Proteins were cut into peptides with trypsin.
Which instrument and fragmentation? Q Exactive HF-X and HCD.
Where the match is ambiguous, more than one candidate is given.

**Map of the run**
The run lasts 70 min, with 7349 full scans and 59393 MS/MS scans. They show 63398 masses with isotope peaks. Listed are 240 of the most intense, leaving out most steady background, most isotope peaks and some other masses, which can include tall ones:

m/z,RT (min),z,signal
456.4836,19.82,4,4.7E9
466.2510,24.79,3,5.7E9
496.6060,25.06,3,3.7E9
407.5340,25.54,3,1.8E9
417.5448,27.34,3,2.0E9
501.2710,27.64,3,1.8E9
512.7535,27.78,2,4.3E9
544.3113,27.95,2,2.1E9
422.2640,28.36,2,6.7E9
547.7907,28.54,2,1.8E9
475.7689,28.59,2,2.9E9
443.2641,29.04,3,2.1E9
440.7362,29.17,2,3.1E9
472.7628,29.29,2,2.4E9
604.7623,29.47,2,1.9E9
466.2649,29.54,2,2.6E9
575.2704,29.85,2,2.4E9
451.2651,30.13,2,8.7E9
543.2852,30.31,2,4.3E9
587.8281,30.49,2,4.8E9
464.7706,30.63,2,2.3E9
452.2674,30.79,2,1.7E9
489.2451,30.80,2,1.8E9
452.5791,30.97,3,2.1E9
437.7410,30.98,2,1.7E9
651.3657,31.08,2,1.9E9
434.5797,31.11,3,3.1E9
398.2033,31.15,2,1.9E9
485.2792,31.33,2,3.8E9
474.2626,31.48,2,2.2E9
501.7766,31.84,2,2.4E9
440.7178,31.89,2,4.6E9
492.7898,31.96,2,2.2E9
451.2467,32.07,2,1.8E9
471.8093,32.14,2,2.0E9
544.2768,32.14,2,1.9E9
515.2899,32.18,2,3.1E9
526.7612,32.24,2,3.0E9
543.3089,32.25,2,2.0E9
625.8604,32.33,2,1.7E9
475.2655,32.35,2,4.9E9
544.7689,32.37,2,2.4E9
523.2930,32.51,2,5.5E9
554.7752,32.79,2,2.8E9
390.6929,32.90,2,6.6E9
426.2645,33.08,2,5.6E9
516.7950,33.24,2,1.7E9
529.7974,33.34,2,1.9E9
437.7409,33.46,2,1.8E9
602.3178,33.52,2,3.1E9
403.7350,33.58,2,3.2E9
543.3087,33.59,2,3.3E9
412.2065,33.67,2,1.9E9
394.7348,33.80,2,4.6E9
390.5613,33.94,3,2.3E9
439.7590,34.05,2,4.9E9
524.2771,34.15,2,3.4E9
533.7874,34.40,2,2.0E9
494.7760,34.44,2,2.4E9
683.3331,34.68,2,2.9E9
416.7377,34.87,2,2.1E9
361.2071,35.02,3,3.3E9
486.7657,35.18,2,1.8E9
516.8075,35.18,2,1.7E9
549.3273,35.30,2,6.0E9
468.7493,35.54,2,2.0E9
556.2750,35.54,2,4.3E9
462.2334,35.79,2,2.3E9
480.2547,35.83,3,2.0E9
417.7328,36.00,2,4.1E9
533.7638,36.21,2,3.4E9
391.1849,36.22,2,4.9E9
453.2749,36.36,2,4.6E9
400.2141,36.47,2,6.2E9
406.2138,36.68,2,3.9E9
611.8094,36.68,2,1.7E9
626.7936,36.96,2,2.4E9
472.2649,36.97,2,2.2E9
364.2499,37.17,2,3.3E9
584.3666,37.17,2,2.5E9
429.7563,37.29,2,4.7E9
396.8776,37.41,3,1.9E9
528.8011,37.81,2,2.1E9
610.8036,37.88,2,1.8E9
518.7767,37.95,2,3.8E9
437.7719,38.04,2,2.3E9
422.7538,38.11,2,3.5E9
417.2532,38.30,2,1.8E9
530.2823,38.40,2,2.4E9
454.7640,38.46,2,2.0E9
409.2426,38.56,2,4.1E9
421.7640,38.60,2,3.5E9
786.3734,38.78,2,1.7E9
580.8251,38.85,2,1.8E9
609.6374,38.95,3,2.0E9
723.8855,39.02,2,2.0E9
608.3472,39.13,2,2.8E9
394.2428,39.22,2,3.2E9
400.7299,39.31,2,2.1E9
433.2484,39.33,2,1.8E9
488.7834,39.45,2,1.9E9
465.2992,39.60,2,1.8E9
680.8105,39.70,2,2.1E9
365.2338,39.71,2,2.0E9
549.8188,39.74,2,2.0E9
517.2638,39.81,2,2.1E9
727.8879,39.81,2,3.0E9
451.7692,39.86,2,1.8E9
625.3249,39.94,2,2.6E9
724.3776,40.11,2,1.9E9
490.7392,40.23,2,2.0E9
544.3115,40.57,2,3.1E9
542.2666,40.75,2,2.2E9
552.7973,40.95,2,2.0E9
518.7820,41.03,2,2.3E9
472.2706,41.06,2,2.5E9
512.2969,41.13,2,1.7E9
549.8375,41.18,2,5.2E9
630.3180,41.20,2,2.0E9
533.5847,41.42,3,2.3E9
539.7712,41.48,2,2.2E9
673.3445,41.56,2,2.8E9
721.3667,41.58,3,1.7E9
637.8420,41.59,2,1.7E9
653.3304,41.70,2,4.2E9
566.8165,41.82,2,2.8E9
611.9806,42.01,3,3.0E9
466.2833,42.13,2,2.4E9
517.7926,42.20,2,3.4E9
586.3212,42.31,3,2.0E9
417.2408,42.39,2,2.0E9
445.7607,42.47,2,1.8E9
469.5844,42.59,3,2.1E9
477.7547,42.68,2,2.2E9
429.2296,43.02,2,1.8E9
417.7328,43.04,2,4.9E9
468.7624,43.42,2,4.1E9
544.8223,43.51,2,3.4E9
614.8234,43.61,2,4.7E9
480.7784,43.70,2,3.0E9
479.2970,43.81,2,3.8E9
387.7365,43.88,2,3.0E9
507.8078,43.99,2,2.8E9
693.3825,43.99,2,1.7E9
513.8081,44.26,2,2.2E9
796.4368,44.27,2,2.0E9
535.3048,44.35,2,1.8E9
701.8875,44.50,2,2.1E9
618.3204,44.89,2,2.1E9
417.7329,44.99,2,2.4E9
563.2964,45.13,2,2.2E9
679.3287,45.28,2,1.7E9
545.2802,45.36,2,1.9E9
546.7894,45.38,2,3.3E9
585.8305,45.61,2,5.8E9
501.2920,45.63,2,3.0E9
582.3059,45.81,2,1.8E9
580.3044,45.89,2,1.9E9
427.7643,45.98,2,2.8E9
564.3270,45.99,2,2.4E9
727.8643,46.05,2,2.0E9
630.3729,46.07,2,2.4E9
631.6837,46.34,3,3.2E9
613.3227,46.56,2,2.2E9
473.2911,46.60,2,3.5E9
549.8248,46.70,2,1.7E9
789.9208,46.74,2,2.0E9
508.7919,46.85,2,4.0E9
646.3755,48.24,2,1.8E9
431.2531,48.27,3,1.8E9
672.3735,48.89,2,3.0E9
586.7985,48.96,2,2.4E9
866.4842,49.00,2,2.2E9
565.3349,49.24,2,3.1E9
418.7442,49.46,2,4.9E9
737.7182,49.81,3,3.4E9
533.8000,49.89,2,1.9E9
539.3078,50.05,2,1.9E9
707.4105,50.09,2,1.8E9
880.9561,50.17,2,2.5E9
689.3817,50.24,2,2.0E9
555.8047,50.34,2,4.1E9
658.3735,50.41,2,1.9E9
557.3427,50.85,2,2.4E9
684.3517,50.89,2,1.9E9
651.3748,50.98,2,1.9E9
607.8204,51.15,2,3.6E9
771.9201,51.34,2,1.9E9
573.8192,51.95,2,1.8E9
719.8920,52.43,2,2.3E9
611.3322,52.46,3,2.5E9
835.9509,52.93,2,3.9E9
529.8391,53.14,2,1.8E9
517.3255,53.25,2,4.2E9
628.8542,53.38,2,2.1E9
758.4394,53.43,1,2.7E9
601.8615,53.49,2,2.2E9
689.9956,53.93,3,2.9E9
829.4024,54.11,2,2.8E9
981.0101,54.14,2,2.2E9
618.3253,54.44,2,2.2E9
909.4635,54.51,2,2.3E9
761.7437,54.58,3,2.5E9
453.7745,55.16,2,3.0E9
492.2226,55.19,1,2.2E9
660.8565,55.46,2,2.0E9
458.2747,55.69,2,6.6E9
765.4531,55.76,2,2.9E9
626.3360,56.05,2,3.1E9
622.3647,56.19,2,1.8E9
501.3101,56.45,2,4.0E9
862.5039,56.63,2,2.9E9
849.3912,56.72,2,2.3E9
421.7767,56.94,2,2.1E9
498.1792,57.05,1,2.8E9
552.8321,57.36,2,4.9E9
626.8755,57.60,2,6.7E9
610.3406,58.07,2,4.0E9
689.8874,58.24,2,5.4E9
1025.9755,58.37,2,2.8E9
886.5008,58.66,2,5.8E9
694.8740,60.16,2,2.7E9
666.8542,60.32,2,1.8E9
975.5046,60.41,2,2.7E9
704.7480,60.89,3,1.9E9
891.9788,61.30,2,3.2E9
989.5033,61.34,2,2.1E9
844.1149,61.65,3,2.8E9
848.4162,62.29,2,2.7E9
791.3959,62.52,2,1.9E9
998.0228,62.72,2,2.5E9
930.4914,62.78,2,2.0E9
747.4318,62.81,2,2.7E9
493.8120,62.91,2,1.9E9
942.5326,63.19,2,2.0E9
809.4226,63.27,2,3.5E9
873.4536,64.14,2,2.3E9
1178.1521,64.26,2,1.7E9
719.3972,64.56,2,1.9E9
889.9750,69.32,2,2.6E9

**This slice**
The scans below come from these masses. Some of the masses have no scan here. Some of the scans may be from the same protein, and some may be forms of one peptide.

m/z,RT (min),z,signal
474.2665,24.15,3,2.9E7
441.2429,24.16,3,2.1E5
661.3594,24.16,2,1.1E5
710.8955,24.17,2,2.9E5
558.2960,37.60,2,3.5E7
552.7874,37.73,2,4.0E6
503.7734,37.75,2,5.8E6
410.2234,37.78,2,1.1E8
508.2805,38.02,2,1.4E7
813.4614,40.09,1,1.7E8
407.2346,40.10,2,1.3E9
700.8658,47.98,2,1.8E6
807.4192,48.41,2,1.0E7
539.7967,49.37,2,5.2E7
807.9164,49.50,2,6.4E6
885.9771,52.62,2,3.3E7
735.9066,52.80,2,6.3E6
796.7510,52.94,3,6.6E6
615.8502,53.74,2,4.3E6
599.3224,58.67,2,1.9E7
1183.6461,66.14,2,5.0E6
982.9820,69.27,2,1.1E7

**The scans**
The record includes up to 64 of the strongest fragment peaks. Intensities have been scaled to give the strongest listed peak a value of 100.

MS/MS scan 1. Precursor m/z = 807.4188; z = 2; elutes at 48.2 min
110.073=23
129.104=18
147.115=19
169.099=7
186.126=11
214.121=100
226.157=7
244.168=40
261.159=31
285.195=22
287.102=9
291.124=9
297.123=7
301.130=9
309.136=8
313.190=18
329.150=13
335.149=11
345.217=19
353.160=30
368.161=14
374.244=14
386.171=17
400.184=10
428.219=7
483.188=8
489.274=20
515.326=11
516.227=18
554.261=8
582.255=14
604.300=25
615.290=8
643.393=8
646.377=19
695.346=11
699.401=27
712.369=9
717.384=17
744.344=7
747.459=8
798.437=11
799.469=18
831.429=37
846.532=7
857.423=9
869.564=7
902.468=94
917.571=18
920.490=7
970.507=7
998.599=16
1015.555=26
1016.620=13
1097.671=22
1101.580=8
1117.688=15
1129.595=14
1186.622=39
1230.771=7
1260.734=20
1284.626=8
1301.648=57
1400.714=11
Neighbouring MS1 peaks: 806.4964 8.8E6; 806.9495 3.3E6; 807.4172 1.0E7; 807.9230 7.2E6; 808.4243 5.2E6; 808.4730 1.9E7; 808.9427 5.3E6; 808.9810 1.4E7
ID: GGVVDGNIANLDDINK (prob. 99%)
Peak identities:
147.115  y1
261.159  y2
374.244  y3
489.274  y4
604.300  y5
717.384  y6
831.429  y7
902.468  y8
1015.555  y9
1129.595  y10
1186.622  y11
1301.648  y12
1400.714  y13
214.121  b3
313.190  b4
428.219  b5
712.369  b8
129.104  y1-H2O
1284.626  y12-NH3
582.255  b7-NH3
695.346  b8-NH3
186.126  a3
285.195  a4
287.102  int(DGN)
386.171  int(VDGN)
Likely also present: NTHYVELIQGITPK/2 at m/z 806.95, with y2 244.168, y3 345.217, b3 353.160, y5 515.326, b4 516.227, b6 744.344, b7 857.423, b8 970.507, y9 998.599, y10 1097.671, y11 1260.734

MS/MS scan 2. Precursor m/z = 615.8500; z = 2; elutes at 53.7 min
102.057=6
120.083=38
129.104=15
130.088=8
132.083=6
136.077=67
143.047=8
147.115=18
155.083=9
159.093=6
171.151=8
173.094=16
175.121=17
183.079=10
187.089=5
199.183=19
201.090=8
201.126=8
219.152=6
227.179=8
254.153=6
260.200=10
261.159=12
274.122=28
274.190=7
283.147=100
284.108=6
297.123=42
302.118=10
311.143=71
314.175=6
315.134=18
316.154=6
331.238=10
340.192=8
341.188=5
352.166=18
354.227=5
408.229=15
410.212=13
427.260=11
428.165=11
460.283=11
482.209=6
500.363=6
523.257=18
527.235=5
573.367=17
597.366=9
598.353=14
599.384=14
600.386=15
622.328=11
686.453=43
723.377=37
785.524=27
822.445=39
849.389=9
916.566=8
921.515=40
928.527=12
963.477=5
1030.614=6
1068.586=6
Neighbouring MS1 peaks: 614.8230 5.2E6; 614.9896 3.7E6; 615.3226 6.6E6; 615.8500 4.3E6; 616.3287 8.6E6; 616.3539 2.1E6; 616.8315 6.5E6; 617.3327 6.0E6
ID: EANMVLIEAIK (prob. 99%)
Peak identities:
147.115  y1
260.200  y2
331.238  y3
460.283  y4
573.367  y5
686.453  y6
785.524  y7
916.566  y8
1030.614  y9
201.090  b2
315.134  b3
129.104  y1-H2O
130.088  y1-NH3
183.079  b2-H2O
297.123  b3-H2O
428.165  b4-H2O
527.235  b5-H2O
102.057  a1
173.094  a2
314.175  int(IEA)
427.260  int(LIEA)
Likely also present: YFVVTVDFNK/2 at m/z 616.33, with y2 261.159, b2 311.143, y3 408.229, b3 410.212, y4 523.257, y5 622.328, y6 723.377, y7 822.445, y8 921.515, y9 1068.586

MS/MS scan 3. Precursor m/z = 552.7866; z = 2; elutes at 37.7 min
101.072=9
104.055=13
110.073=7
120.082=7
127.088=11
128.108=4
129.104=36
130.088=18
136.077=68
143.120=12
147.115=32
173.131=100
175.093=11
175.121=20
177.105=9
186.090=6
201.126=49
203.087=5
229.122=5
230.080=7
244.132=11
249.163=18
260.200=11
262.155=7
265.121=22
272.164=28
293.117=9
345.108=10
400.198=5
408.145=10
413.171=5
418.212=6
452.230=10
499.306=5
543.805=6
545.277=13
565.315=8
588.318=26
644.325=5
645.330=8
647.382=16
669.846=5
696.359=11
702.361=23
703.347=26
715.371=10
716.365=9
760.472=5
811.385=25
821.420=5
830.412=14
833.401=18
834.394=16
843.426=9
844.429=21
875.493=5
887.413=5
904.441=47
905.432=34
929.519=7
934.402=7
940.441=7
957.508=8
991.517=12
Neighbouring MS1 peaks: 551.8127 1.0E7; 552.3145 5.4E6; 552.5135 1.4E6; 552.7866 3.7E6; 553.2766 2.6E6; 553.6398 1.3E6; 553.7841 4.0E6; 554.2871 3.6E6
ID: SIAMNGLQDR (prob. 99%)
Peak identities:
175.121  y1
418.212  y3
588.318  y5
702.361  y6
833.401  y7
904.441  y8
201.126  b2
272.164  b3
400.198  y3-H2O
887.413  y8-NH3
173.131  a2
101.072  imm Q
104.055  imm M
Likely also present: YEDMIYNR/2 at m/z 552.25, with b2 293.117, b3 408.145, y3 452.230, y4 565.315, y5 696.359, y6 811.385

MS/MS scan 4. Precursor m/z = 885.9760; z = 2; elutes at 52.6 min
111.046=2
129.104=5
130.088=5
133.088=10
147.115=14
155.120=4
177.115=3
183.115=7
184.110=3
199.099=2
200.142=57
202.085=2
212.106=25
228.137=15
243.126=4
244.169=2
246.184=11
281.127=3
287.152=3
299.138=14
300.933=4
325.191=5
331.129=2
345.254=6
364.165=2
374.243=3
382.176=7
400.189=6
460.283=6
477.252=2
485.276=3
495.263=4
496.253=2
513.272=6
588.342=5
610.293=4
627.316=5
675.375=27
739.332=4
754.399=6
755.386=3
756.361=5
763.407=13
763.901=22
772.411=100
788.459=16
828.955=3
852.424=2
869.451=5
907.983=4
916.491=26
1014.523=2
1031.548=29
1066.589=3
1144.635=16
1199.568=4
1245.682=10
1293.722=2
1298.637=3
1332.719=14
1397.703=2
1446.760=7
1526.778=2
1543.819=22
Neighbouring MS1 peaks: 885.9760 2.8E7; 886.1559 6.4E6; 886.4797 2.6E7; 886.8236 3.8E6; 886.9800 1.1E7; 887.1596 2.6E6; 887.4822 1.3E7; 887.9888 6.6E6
ID: NLPNSTLNEISQDVVK (prob. 99%)
Peak identities:
147.115  y1
246.184  y2
345.254  y3
460.283  y4
588.342  y5
675.375  y6
788.459  y7
1031.548  y9
1144.635  y10
1245.682  y11
1332.719  y12
1446.760  y13
1543.819  y14
772.411  y14^2
828.955  y15^2
228.137  b2
325.191  b3
627.316  b6
129.104  y1-H2O
130.088  y1-NH3
1014.523  y9-NH3
1526.778  y14-NH3
763.407  y14-H2O^2
763.901  y14-NH3^2
610.293  b6-NH3
200.142  a2
184.110  int(PN-CO)
202.085  int(NS)
212.106  int(PN)
281.127  int(PNS-H2O)
299.138  int(PNS)
331.129  int(SQD)
400.189  int(PNST)
513.272  int(PNSTL)

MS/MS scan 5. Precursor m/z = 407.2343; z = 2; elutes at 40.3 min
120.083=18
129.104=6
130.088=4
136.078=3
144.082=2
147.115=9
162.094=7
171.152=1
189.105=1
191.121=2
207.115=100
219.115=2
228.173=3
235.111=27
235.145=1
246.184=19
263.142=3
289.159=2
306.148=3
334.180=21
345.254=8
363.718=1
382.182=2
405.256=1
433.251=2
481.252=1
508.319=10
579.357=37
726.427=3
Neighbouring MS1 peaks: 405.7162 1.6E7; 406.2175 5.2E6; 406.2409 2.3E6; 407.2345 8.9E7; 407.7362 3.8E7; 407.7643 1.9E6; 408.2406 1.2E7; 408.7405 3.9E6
ID: SFAYVVK (prob. 99%)
Peak identities:
147.115  y1
246.184  y2
345.254  y3
508.319  y4
579.357  y5
726.427  y6
363.718  y6^2
235.111  b2
306.148  b3
129.104  y1-H2O
130.088  y1-NH3
228.173  y2-H2O
207.115  a2
191.121  int(FA-CO)
219.115  int(FA)
235.145  int(YV-CO)
263.142  int(YV)
334.180  int(AYV)
382.182  int(FAY)
433.251  int(AYVV)
481.252  int(FAYV)
120.083  imm F
136.078  imm Y

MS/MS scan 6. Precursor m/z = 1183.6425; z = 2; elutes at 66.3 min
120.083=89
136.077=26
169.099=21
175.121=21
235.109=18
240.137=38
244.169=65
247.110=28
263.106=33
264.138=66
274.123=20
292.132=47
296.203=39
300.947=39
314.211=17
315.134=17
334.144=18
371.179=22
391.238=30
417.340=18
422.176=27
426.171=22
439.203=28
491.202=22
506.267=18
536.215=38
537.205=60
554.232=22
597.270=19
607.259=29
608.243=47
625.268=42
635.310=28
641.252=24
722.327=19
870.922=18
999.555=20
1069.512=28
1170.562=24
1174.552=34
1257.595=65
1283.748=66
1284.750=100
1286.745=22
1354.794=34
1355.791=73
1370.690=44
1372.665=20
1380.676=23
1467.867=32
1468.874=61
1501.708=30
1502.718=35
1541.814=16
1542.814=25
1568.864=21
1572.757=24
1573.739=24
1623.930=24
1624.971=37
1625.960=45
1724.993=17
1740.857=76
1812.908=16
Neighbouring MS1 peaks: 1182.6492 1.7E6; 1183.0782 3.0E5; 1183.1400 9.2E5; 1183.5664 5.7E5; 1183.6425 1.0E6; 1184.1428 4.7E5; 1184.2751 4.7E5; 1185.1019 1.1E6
ID: unknown

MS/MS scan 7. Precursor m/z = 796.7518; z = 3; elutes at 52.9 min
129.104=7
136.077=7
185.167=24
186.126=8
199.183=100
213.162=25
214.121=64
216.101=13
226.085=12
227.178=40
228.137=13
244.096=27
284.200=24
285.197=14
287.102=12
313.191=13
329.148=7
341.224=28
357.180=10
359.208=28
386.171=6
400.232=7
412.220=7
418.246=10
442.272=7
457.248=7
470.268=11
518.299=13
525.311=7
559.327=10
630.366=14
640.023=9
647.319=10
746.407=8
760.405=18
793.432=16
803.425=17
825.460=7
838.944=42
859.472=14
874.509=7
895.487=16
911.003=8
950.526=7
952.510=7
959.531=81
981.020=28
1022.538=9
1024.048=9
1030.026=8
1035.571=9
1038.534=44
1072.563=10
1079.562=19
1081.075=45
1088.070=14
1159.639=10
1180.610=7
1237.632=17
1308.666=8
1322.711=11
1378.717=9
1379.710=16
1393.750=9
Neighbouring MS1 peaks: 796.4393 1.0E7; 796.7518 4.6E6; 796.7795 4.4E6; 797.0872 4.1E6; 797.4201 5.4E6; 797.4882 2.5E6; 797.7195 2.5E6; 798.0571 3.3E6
Relative to scan 1, this peptide measures about 774.41 Da heavier. Recurring here: scan 1's b3 and b4. Shifted by that mass: scan 1's y2 to 1035.571 (y9 here), y5 to 1378.717 (y12 here).
ID: GGVVDGNIANLDDINKYASLPSR (prob. 99%)
Peak identities:
359.208  y3
559.327  y5
630.366  y6
793.432  y7
1035.571  y9
1378.717  y12
746.407  y13^2
803.425  y14^2
838.944  y15^2
895.487  y16^2
952.510  y17^2
981.020  y18^2
1038.534  y19^2
1088.070  y20^2
214.121  b3
313.191  b4
228.137  y4-NH3^2
1030.026  y19-NH3^2
1079.562  y20-NH3^2
186.126  a3
285.197  a4
287.102  int(DGN)
386.171  int(VDGN)
136.077  imm Y
Likely also present: IVAAGTGYVLNDGSVR/2 at m/z 796.43, with b2 213.162, b3 284.200, y4 418.246, y6 647.319, y7 760.405, y8 859.472, y9 1022.538, y11 1180.610, y12 1237.632, y13 1308.666, y14 1379.710

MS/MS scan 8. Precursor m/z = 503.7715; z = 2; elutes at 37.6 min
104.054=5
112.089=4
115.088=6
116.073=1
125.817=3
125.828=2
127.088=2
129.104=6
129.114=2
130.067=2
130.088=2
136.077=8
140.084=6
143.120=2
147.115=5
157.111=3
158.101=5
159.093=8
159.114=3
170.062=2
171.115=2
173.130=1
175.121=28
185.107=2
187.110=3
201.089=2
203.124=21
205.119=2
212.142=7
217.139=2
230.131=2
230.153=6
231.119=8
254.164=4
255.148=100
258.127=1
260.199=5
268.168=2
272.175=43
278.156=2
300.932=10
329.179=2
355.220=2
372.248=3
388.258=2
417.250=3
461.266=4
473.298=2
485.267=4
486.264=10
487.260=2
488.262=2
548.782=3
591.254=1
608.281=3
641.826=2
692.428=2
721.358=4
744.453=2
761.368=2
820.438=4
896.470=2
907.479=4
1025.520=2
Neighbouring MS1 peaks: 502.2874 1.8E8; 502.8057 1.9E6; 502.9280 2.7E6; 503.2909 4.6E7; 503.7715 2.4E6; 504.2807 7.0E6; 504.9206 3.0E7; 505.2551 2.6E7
ID: VSVLQSDMK (prob. 90%)
Peak identities:
147.115  y1
278.156  y2
608.281  y5
721.358  y6
820.438  y7
907.479  y8
187.110  b2
129.104  y1-H2O
130.088  y1-NH3
591.254  y5-NH3
268.168  b3-H2O
159.114  a2
104.054  imm M

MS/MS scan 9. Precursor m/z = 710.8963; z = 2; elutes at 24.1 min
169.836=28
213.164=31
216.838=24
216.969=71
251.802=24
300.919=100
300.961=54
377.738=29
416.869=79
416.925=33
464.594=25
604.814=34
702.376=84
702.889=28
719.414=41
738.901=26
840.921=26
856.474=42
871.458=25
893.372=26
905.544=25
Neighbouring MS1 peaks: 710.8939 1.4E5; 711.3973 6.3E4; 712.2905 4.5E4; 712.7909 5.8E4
ID: VITNHHSAIVSSR (prob. 90%)
Peak identities:
719.414  y7
856.474  y8
604.814  y11^2
213.164  b2
702.376  b6

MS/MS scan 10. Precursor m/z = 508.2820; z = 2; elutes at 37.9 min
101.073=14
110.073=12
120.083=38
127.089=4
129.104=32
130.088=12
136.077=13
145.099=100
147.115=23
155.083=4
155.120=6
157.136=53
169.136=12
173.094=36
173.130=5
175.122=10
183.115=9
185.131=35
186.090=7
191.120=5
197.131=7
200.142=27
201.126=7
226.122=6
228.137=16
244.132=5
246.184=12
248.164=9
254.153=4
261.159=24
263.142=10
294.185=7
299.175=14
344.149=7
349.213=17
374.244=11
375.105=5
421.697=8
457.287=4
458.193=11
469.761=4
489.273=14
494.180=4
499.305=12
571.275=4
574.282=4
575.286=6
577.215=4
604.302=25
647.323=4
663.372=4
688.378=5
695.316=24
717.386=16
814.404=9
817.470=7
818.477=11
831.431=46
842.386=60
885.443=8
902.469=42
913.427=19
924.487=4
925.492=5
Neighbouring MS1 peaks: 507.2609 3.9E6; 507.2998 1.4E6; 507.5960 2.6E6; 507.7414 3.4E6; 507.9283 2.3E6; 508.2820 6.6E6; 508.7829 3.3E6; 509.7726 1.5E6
Against scan 1, the neutral mass is about 598.27 Da lighter. Shared peaks include that scan's y1, y2, y3, y4, y5, y6, y7 and y8.
ID: IANLDDINK (prob. 99%)
Peak identities:
147.115  y1
261.159  y2
374.244  y3
489.273  y4
604.302  y5
717.386  y6
831.431  y7
902.469  y8
185.131  b2
299.175  b3
129.104  y1-H2O
130.088  y1-NH3
244.132  y2-NH3
814.404  y7-NH3
885.443  y8-NH3
157.136  a2
344.149  int(LDD)
458.193  int(NLDD)

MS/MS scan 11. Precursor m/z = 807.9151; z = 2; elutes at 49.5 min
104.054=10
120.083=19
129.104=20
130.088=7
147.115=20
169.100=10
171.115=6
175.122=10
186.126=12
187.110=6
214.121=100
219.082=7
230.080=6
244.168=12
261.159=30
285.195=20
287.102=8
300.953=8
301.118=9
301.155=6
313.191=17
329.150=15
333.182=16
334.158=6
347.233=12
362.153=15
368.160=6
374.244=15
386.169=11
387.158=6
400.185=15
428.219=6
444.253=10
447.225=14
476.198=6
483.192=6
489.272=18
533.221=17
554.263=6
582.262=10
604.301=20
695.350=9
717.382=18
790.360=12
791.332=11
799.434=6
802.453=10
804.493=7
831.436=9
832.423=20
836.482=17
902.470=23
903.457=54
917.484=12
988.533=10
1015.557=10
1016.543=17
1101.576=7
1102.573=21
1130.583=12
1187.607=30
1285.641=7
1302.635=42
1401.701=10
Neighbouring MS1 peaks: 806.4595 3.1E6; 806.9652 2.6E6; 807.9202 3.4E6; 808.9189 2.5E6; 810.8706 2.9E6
Compared with scan 1, the neutral mass is about 0.99 Da heavier. Recurring here: scan 1's b4, b5, y1, y2, y3, y4, y5 and y6. Moved by the same mass: that scan's y7 to 832.423, y8 to 903.457, y9 to 1016.543, y10 to 1130.583, y11 to 1187.607.
ID: GGVVDGNIAN(deam)LDDINK (prob. 70%); else GGVVDGN(deam)IANLDDINK (prob. 25%)
Peak identities, taking the likeliest candidate:
147.115  y1
261.159  y2
374.244  y3
489.272  y4
604.301  y5
717.382  y6
832.423  y7
903.457  y8
1016.543  y9
1130.583  y10
1187.607  y11
1302.635  y12
1401.701  y13
214.121  b3
313.191  b4
428.219  b5
129.104  y1-H2O
130.088  y1-NH3
582.262  b7-NH3
695.350  b8-NH3
186.126  a3
285.195  a4
287.102  int(DGN)
386.169  int(VDGN)
400.185  int(DGNI)

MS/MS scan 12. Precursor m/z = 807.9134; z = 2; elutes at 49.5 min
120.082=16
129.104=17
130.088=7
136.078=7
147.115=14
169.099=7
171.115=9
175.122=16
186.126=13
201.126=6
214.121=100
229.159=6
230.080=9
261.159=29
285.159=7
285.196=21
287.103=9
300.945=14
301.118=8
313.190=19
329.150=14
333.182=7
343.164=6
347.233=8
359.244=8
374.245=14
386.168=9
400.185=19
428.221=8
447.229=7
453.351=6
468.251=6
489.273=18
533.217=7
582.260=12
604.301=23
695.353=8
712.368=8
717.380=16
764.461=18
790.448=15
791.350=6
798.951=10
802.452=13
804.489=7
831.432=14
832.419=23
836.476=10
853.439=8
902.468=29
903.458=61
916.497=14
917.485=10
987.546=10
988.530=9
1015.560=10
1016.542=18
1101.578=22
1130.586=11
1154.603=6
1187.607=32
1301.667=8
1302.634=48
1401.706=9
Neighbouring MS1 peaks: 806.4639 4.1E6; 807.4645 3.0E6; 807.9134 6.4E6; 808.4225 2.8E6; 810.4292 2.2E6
Relative to scan 1, the neutral mass is about 0.99 Da heavier. Recurring here: scan 1's b5, b8, y1, y2, y3, y4, y5 and y6. Shifted by that mass: that scan's y7 to 832.419, y8 to 903.458, y9 to 1016.542, y10 to 1130.586, y11 to 1187.607.
ID: GGVVDGNIAN(deam)LDDINK (prob. 90%); else GGVVDGN(deam)IANLDDINK (prob. 5%)
Peak identities, taking the likeliest candidate:
147.115  y1
261.159  y2
374.245  y3
489.273  y4
604.301  y5
717.380  y6
832.419  y7
903.458  y8
1016.542  y9
1130.586  y10
1187.607  y11
1302.634  y12
1401.706  y13
214.121  b3
313.190  b4
428.221  b5
712.368  b8
129.104  y1-H2O
130.088  y1-NH3
582.260  b7-NH3
695.353  b8-NH3
186.126  a3
285.196  a4
285.159  int(GNI)
287.103  int(DGN)
343.164  int(DIN)
400.185  int(DGNI)

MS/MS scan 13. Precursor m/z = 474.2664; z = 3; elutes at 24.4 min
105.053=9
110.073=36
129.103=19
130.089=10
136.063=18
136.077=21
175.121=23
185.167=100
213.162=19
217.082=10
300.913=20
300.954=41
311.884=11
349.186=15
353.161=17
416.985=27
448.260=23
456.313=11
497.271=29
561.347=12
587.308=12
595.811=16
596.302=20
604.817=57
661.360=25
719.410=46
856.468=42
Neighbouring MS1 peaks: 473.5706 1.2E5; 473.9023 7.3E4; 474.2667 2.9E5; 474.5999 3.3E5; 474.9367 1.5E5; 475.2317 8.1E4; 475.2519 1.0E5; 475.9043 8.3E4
Same neutral mass as scan 9, at another charge and at about the same time. Shared peaks include that scan's b2, y7, y8 and y11^2.
ID: VITNHHSAIVSSR (prob. 99%)
Peak identities:
175.121  y1
349.186  y3
448.260  y4
561.347  y5
719.410  y7
856.468  y8
497.271  y9^2
604.817  y11^2
661.360  y12^2
213.162  b2
595.811  y11-H2O^2
596.302  y11-NH3^2
185.167  a2
353.161  int(TNH)
110.073  imm H

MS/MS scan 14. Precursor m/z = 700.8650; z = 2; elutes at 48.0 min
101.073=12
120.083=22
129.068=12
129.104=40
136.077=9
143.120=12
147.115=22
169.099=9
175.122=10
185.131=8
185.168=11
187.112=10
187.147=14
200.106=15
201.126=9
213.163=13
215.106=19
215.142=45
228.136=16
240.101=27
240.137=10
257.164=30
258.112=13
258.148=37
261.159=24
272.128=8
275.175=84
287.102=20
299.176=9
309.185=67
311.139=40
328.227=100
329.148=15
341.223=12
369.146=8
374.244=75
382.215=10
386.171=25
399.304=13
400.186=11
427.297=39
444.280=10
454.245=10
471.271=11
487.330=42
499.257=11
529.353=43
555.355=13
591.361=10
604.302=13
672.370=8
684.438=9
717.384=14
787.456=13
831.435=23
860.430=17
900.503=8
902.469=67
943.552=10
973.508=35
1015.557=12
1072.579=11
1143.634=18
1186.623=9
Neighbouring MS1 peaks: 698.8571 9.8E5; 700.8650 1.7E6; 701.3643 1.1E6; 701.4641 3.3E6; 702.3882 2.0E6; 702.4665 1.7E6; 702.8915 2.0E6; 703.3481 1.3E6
Relative to scan 1, the neutral mass is about 213.11 Da lighter. The peaks in common include that scan's y2, y3, y5, y6, y7, y8, y9 and y11. Shifted by that mass: that scan's b5 to 215.106 (b2 here), b8 to 499.257 (b5 here).
ID: VDGNIANLDDINK (prob. 99%)
Peak identities:
147.115  y1
261.159  y2
374.244  y3
604.302  y5
717.384  y6
831.435  y7
902.469  y8
1015.557  y9
1186.623  y11
215.106  b2
272.128  b3
386.171  b4
499.257  b5
129.104  y1-H2O
369.146  b4-NH3
187.112  a2
287.102  int(DGN)
299.176  int(NIA)
400.186  int(DGNI)

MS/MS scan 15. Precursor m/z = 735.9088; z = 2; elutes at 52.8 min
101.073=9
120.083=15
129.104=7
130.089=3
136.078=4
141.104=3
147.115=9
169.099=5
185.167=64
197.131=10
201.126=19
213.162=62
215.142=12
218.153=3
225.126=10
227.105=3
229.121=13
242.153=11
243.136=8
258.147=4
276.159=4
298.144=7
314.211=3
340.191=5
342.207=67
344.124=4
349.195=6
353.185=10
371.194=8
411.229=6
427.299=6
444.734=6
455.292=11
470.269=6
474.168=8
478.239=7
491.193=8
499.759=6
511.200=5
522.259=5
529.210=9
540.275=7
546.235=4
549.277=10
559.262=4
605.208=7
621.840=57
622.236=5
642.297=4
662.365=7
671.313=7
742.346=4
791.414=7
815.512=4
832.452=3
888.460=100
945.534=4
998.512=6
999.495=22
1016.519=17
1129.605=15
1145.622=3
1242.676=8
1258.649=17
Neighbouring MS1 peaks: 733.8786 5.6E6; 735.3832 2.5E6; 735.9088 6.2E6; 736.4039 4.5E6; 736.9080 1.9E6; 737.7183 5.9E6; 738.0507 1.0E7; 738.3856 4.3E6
ID: LVEIQPELAEMAK (prob. 99%)
Peak identities:
147.115  y1
218.153  y2
349.195  y3
478.239  y4
549.277  y5
662.365  y6
791.414  y7
888.460  y8
444.734  y8^2
1016.519  y9
1129.605  y10
1258.649  y11
213.162  b2
342.207  b3
455.292  b4
129.104  y1-H2O
130.089  y1-NH3
201.126  y2-NH3
998.512  y9-H2O
999.495  y9-NH3
499.759  y9-H2O^2
185.167  a2
314.211  a3
427.299  a4
215.142  int(EI-CO)
225.126  int(EI-H2O)
227.105  int(PE)
242.153  int(IQ)
243.136  int(EI)
340.191  int(PEL)
353.185  int(EIQ-H2O)
371.194  int(EIQ)
411.229  int(PELA)
470.269  int(VEIQ)
540.275  int(PELAE)
671.313  int(PELAEM)
101.073  imm Q
Likely also present: DIPAELKDLAEEK/2 at m/z 735.90, with b2 229.121, y2 276.159, y7 832.452, y8 945.534, y10 1145.622, y11 1242.676

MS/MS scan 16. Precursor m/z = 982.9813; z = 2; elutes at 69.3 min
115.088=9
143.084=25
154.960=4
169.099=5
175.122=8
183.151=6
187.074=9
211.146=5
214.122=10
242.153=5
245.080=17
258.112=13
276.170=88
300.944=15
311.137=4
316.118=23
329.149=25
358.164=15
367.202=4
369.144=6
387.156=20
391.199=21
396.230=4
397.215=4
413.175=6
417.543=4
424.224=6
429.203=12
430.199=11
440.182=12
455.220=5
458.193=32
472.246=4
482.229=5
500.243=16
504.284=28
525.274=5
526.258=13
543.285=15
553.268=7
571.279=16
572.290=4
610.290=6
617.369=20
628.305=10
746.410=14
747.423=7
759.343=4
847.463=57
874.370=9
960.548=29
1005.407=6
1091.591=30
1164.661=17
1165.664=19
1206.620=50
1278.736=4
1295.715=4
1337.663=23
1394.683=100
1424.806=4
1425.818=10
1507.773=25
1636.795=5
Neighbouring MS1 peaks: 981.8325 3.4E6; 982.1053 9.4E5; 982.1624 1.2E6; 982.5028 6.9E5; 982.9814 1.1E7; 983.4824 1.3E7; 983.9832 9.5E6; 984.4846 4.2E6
ID: AAADELGMDMITEILDTR (prob. 99%)
Peak identities:
175.122  y1
276.170  y2
391.199  y3
504.284  y4
617.369  y5
746.410  y6
847.463  y7
960.548  y8
1091.591  y9
1206.620  y10
1337.663  y11
1394.683  y12
1507.773  y13
143.084  b2
214.122  b3
329.149  b4
458.193  b5
571.279  b6
628.305  b7
759.343  b8
874.370  b9
1005.407  b10
311.137  b4-H2O
440.182  b5-H2O
553.268  b6-H2O
610.290  b7-H2O
115.088  a2
430.199  a5
543.285  a6
187.074  int(AD)
245.080  int(DE)
258.112  int(AAD)
316.118  int(ADE)
358.164  int(DEL)
387.156  int(AADE)
429.203  int(ADEL)

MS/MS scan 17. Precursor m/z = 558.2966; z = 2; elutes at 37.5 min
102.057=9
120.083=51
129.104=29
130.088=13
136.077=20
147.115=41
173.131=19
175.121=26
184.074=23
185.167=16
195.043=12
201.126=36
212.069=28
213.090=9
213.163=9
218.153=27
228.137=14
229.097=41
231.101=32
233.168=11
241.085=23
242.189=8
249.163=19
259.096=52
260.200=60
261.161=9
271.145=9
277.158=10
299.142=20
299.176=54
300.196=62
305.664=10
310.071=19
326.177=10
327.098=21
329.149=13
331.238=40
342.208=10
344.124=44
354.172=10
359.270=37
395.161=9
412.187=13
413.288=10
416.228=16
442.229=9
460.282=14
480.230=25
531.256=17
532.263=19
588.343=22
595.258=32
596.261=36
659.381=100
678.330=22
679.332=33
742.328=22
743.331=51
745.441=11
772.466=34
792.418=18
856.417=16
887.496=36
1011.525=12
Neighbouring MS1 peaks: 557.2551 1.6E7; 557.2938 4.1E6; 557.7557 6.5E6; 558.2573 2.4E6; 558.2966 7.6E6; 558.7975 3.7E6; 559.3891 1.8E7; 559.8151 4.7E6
ID: NNDIAQEIAK (prob. 99%)
Peak identities:
147.115  y1
218.153  y2
331.238  y3
460.282  y4
588.343  y5
659.381  y6
772.466  y7
887.496  y8
229.097  b2
344.124  b3
129.104  y1-H2O
130.088  y1-NH3
201.126  y2-NH3
212.069  b2-NH3
327.098  b3-NH3
329.149  int(AQE)
102.057  imm E

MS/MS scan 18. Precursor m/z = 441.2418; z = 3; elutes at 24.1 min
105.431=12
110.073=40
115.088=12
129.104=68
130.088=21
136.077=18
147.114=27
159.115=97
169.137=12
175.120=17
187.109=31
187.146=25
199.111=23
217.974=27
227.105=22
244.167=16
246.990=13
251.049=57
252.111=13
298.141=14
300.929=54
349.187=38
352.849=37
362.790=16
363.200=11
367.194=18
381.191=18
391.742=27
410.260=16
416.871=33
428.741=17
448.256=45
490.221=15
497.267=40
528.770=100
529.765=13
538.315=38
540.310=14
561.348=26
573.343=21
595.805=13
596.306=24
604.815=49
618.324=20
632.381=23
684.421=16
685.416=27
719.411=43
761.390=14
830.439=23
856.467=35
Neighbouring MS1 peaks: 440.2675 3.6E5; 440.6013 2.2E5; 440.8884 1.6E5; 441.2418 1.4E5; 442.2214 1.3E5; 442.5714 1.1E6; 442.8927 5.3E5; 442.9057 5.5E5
Relative to scan 13, this peptide measures about 99.07 Da lighter. The two peak together, so the shorter may have broken off the longer in the ion source. Shared peaks include scan 13's y1, y3, y4, y5, y7, y8, y9^2 and y11^2.
ID: ITNHHSAIVSSR (prob. 99%)
Peak identities:
175.120  y1
349.187  y3
448.256  y4
561.348  y5
632.381  y6
719.411  y7
856.467  y8
428.741  y8^2
497.267  y9^2
604.815  y11^2
381.191  b7^2
595.805  y11-H2O^2
596.306  y11-NH3^2
187.146  a2
490.221  int(TNHH)
110.073  imm H

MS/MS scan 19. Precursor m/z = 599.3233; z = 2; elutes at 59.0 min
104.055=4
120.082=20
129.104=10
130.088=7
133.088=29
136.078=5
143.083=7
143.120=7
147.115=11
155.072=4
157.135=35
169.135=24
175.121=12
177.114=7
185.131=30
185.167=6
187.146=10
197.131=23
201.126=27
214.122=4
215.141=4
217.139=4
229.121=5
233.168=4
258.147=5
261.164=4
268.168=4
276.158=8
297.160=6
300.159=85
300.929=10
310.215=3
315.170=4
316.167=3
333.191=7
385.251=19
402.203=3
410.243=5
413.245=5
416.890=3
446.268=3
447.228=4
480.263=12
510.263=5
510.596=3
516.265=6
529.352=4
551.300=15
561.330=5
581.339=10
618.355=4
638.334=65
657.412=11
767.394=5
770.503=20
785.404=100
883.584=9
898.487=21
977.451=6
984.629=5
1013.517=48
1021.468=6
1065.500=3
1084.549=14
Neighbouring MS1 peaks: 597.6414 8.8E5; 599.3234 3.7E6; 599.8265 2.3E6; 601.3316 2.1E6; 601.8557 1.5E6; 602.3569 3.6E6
ID: LADIFSAFSAR (prob. 99%)
Peak identities:
175.121  y1
333.191  y3
480.263  y4
551.300  y5
638.334  y6
785.404  y7
898.487  y8
1013.517  y9
1084.549  y10
185.131  b2
300.159  b3
413.245  b4
316.167  y3-NH3
767.394  y7-H2O
157.135  a2
385.251  a4
201.126  int(DI-CO)
229.121  int(DI)
233.168  int(IF-CO)
261.164  int(IF)
447.228  int(ADIF)
120.082  imm F
Likely also present: AAATIIQQILR/2 at m/z 599.38, with b2 143.083, b3 214.122, b4 315.170, y4 529.352, y5 657.412, y7 883.584, y8 984.629

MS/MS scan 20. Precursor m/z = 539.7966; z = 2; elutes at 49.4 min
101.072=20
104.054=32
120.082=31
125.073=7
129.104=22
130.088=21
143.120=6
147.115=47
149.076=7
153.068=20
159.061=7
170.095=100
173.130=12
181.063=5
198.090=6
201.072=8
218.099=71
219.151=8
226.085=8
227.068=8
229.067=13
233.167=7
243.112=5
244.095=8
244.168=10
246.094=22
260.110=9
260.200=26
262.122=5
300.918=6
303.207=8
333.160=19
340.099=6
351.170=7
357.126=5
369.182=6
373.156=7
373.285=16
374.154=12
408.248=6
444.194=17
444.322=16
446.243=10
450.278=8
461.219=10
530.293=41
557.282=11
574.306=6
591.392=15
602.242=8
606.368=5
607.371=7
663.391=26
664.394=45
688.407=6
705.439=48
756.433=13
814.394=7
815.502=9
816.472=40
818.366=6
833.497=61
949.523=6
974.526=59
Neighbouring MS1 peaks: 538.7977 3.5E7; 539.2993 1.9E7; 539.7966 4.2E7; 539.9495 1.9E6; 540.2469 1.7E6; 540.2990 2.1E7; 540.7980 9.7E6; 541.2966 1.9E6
ID: NMQNFALLK (prob. 99%)
Peak identities:
147.115  y1
260.200  y2
373.285  y3
444.322  y4
591.392  y5
705.439  y6
833.497  y7
246.094  b2
374.154  b3
129.104  y1-H2O
130.088  y1-NH3
688.407  y6-NH3
816.472  y7-NH3
229.067  b2-NH3
357.126  b3-NH3
218.099  a2
243.112  int(QN)
260.110  int(MQ)
262.122  int(NF)
333.160  int(NFA)
446.243  int(NFAL)
461.219  int(QNFA)
101.072  imm Q
104.054  imm M
120.082  imm F
Likely also present: QDGLGGVFGVK/2 at m/z 538.80, with b2 244.095, y3 303.207, y4 450.278, y6 606.368, y7 663.391

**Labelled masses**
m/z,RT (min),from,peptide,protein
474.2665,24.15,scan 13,VITNHHSAIVSSR,2-keto-3-deoxy-D-arabino-heptulosonate-7-phosphate synthase I beta (A0ABM9V1F6)
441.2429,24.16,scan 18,ITNHHSAIVSSR,2-keto-3-deoxy-D-arabino-heptulosonate-7-phosphate synthase I beta (A0ABM9V1F6)
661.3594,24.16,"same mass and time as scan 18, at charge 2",ITNHHSAIVSSR,2-keto-3-deoxy-D-arabino-heptulosonate-7-phosphate synthase I beta (A0ABM9V1F6)
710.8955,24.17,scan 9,VITNHHSAIVSSR,2-keto-3-deoxy-D-arabino-heptulosonate-7-phosphate synthase I beta (A0ABM9V1F6)
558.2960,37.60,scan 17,NNDIAQEIAK,2-keto-3-deoxy-D-arabino-heptulosonate-7-phosphate synthase I beta (A0ABM9V1F6)
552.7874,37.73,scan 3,SIAMNGLQDR,COG4123: Predicted O-methyltransferase (A0A9Q3T0E8)
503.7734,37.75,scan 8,VSVLQSDMK,COG4123: Predicted O-methyltransferase (A0A9Q3T0E8)
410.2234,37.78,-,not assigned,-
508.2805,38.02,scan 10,IANLDDINK,rplJ
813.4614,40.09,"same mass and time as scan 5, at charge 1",SFAYVVK,rplJ
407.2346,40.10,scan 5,SFAYVVK,rplJ
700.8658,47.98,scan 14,VDGNIANLDDINK,rplJ
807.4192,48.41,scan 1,GGVVDGNIANLDDINK,rplJ
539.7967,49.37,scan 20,NMQNFALLK,2-keto-3-deoxy-D-arabino-heptulosonate-7-phosphate synthase I beta (A0ABM9V1F6)
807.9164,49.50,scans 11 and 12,GGVVDGNIAN(deam)LDDINK (site uncertain),rplJ
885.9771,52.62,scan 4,NLPNSTLNEISQDVVK,2-keto-3-deoxy-D-arabino-heptulosonate-7-phosphate synthase I beta (A0ABM9V1F6)
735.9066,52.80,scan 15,LVEIQPELAEMAK,COG4123: Predicted O-methyltransferase (A0A9Q3T0E8)
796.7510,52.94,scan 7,GGVVDGNIANLDDINKYASLPSR,rplJ
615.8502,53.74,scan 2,EANMVLIEAIK,COG4123: Predicted O-methyltransferase (A0A9Q3T0E8)
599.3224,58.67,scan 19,LADIFSAFSAR,COG4123: Predicted O-methyltransferase (A0A9Q3T0E8)
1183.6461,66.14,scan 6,not assigned,-
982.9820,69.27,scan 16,AAADELGMDMITEILDTR,2-keto-3-deoxy-D-arabino-heptulosonate-7-phosphate synthase I beta (A0ABM9V1F6)

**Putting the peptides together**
- Scans 1, 5, 7, 10, 11, 12 and 14: 5 peptides of Large ribosomal subunit protein uL10 (rplJ, A0A9Q3SWT2). These scans cover residues 111-133 and 150-156 of its 186 residues.
- Scans 2, 3, 8, 15 and 19: 5 peptides of COG4123: Predicted O-methyltransferase (C122C_1237, A0A9Q3T0E8). These scans cover residues 76-88, 90-108, 180-190 and 207-217 of its 253 residues.
- Scans 4, 9, 13, 16, 17, 18 and 20: 6 peptides of 2-keto-3-deoxy-D-arabino-heptulosonate-7-phosphate synthase I beta (C122C_0598, A0ABM9V1F6). These scans cover residues 7-16, 41-69, 147-164 and 182-190 of its 336 residues.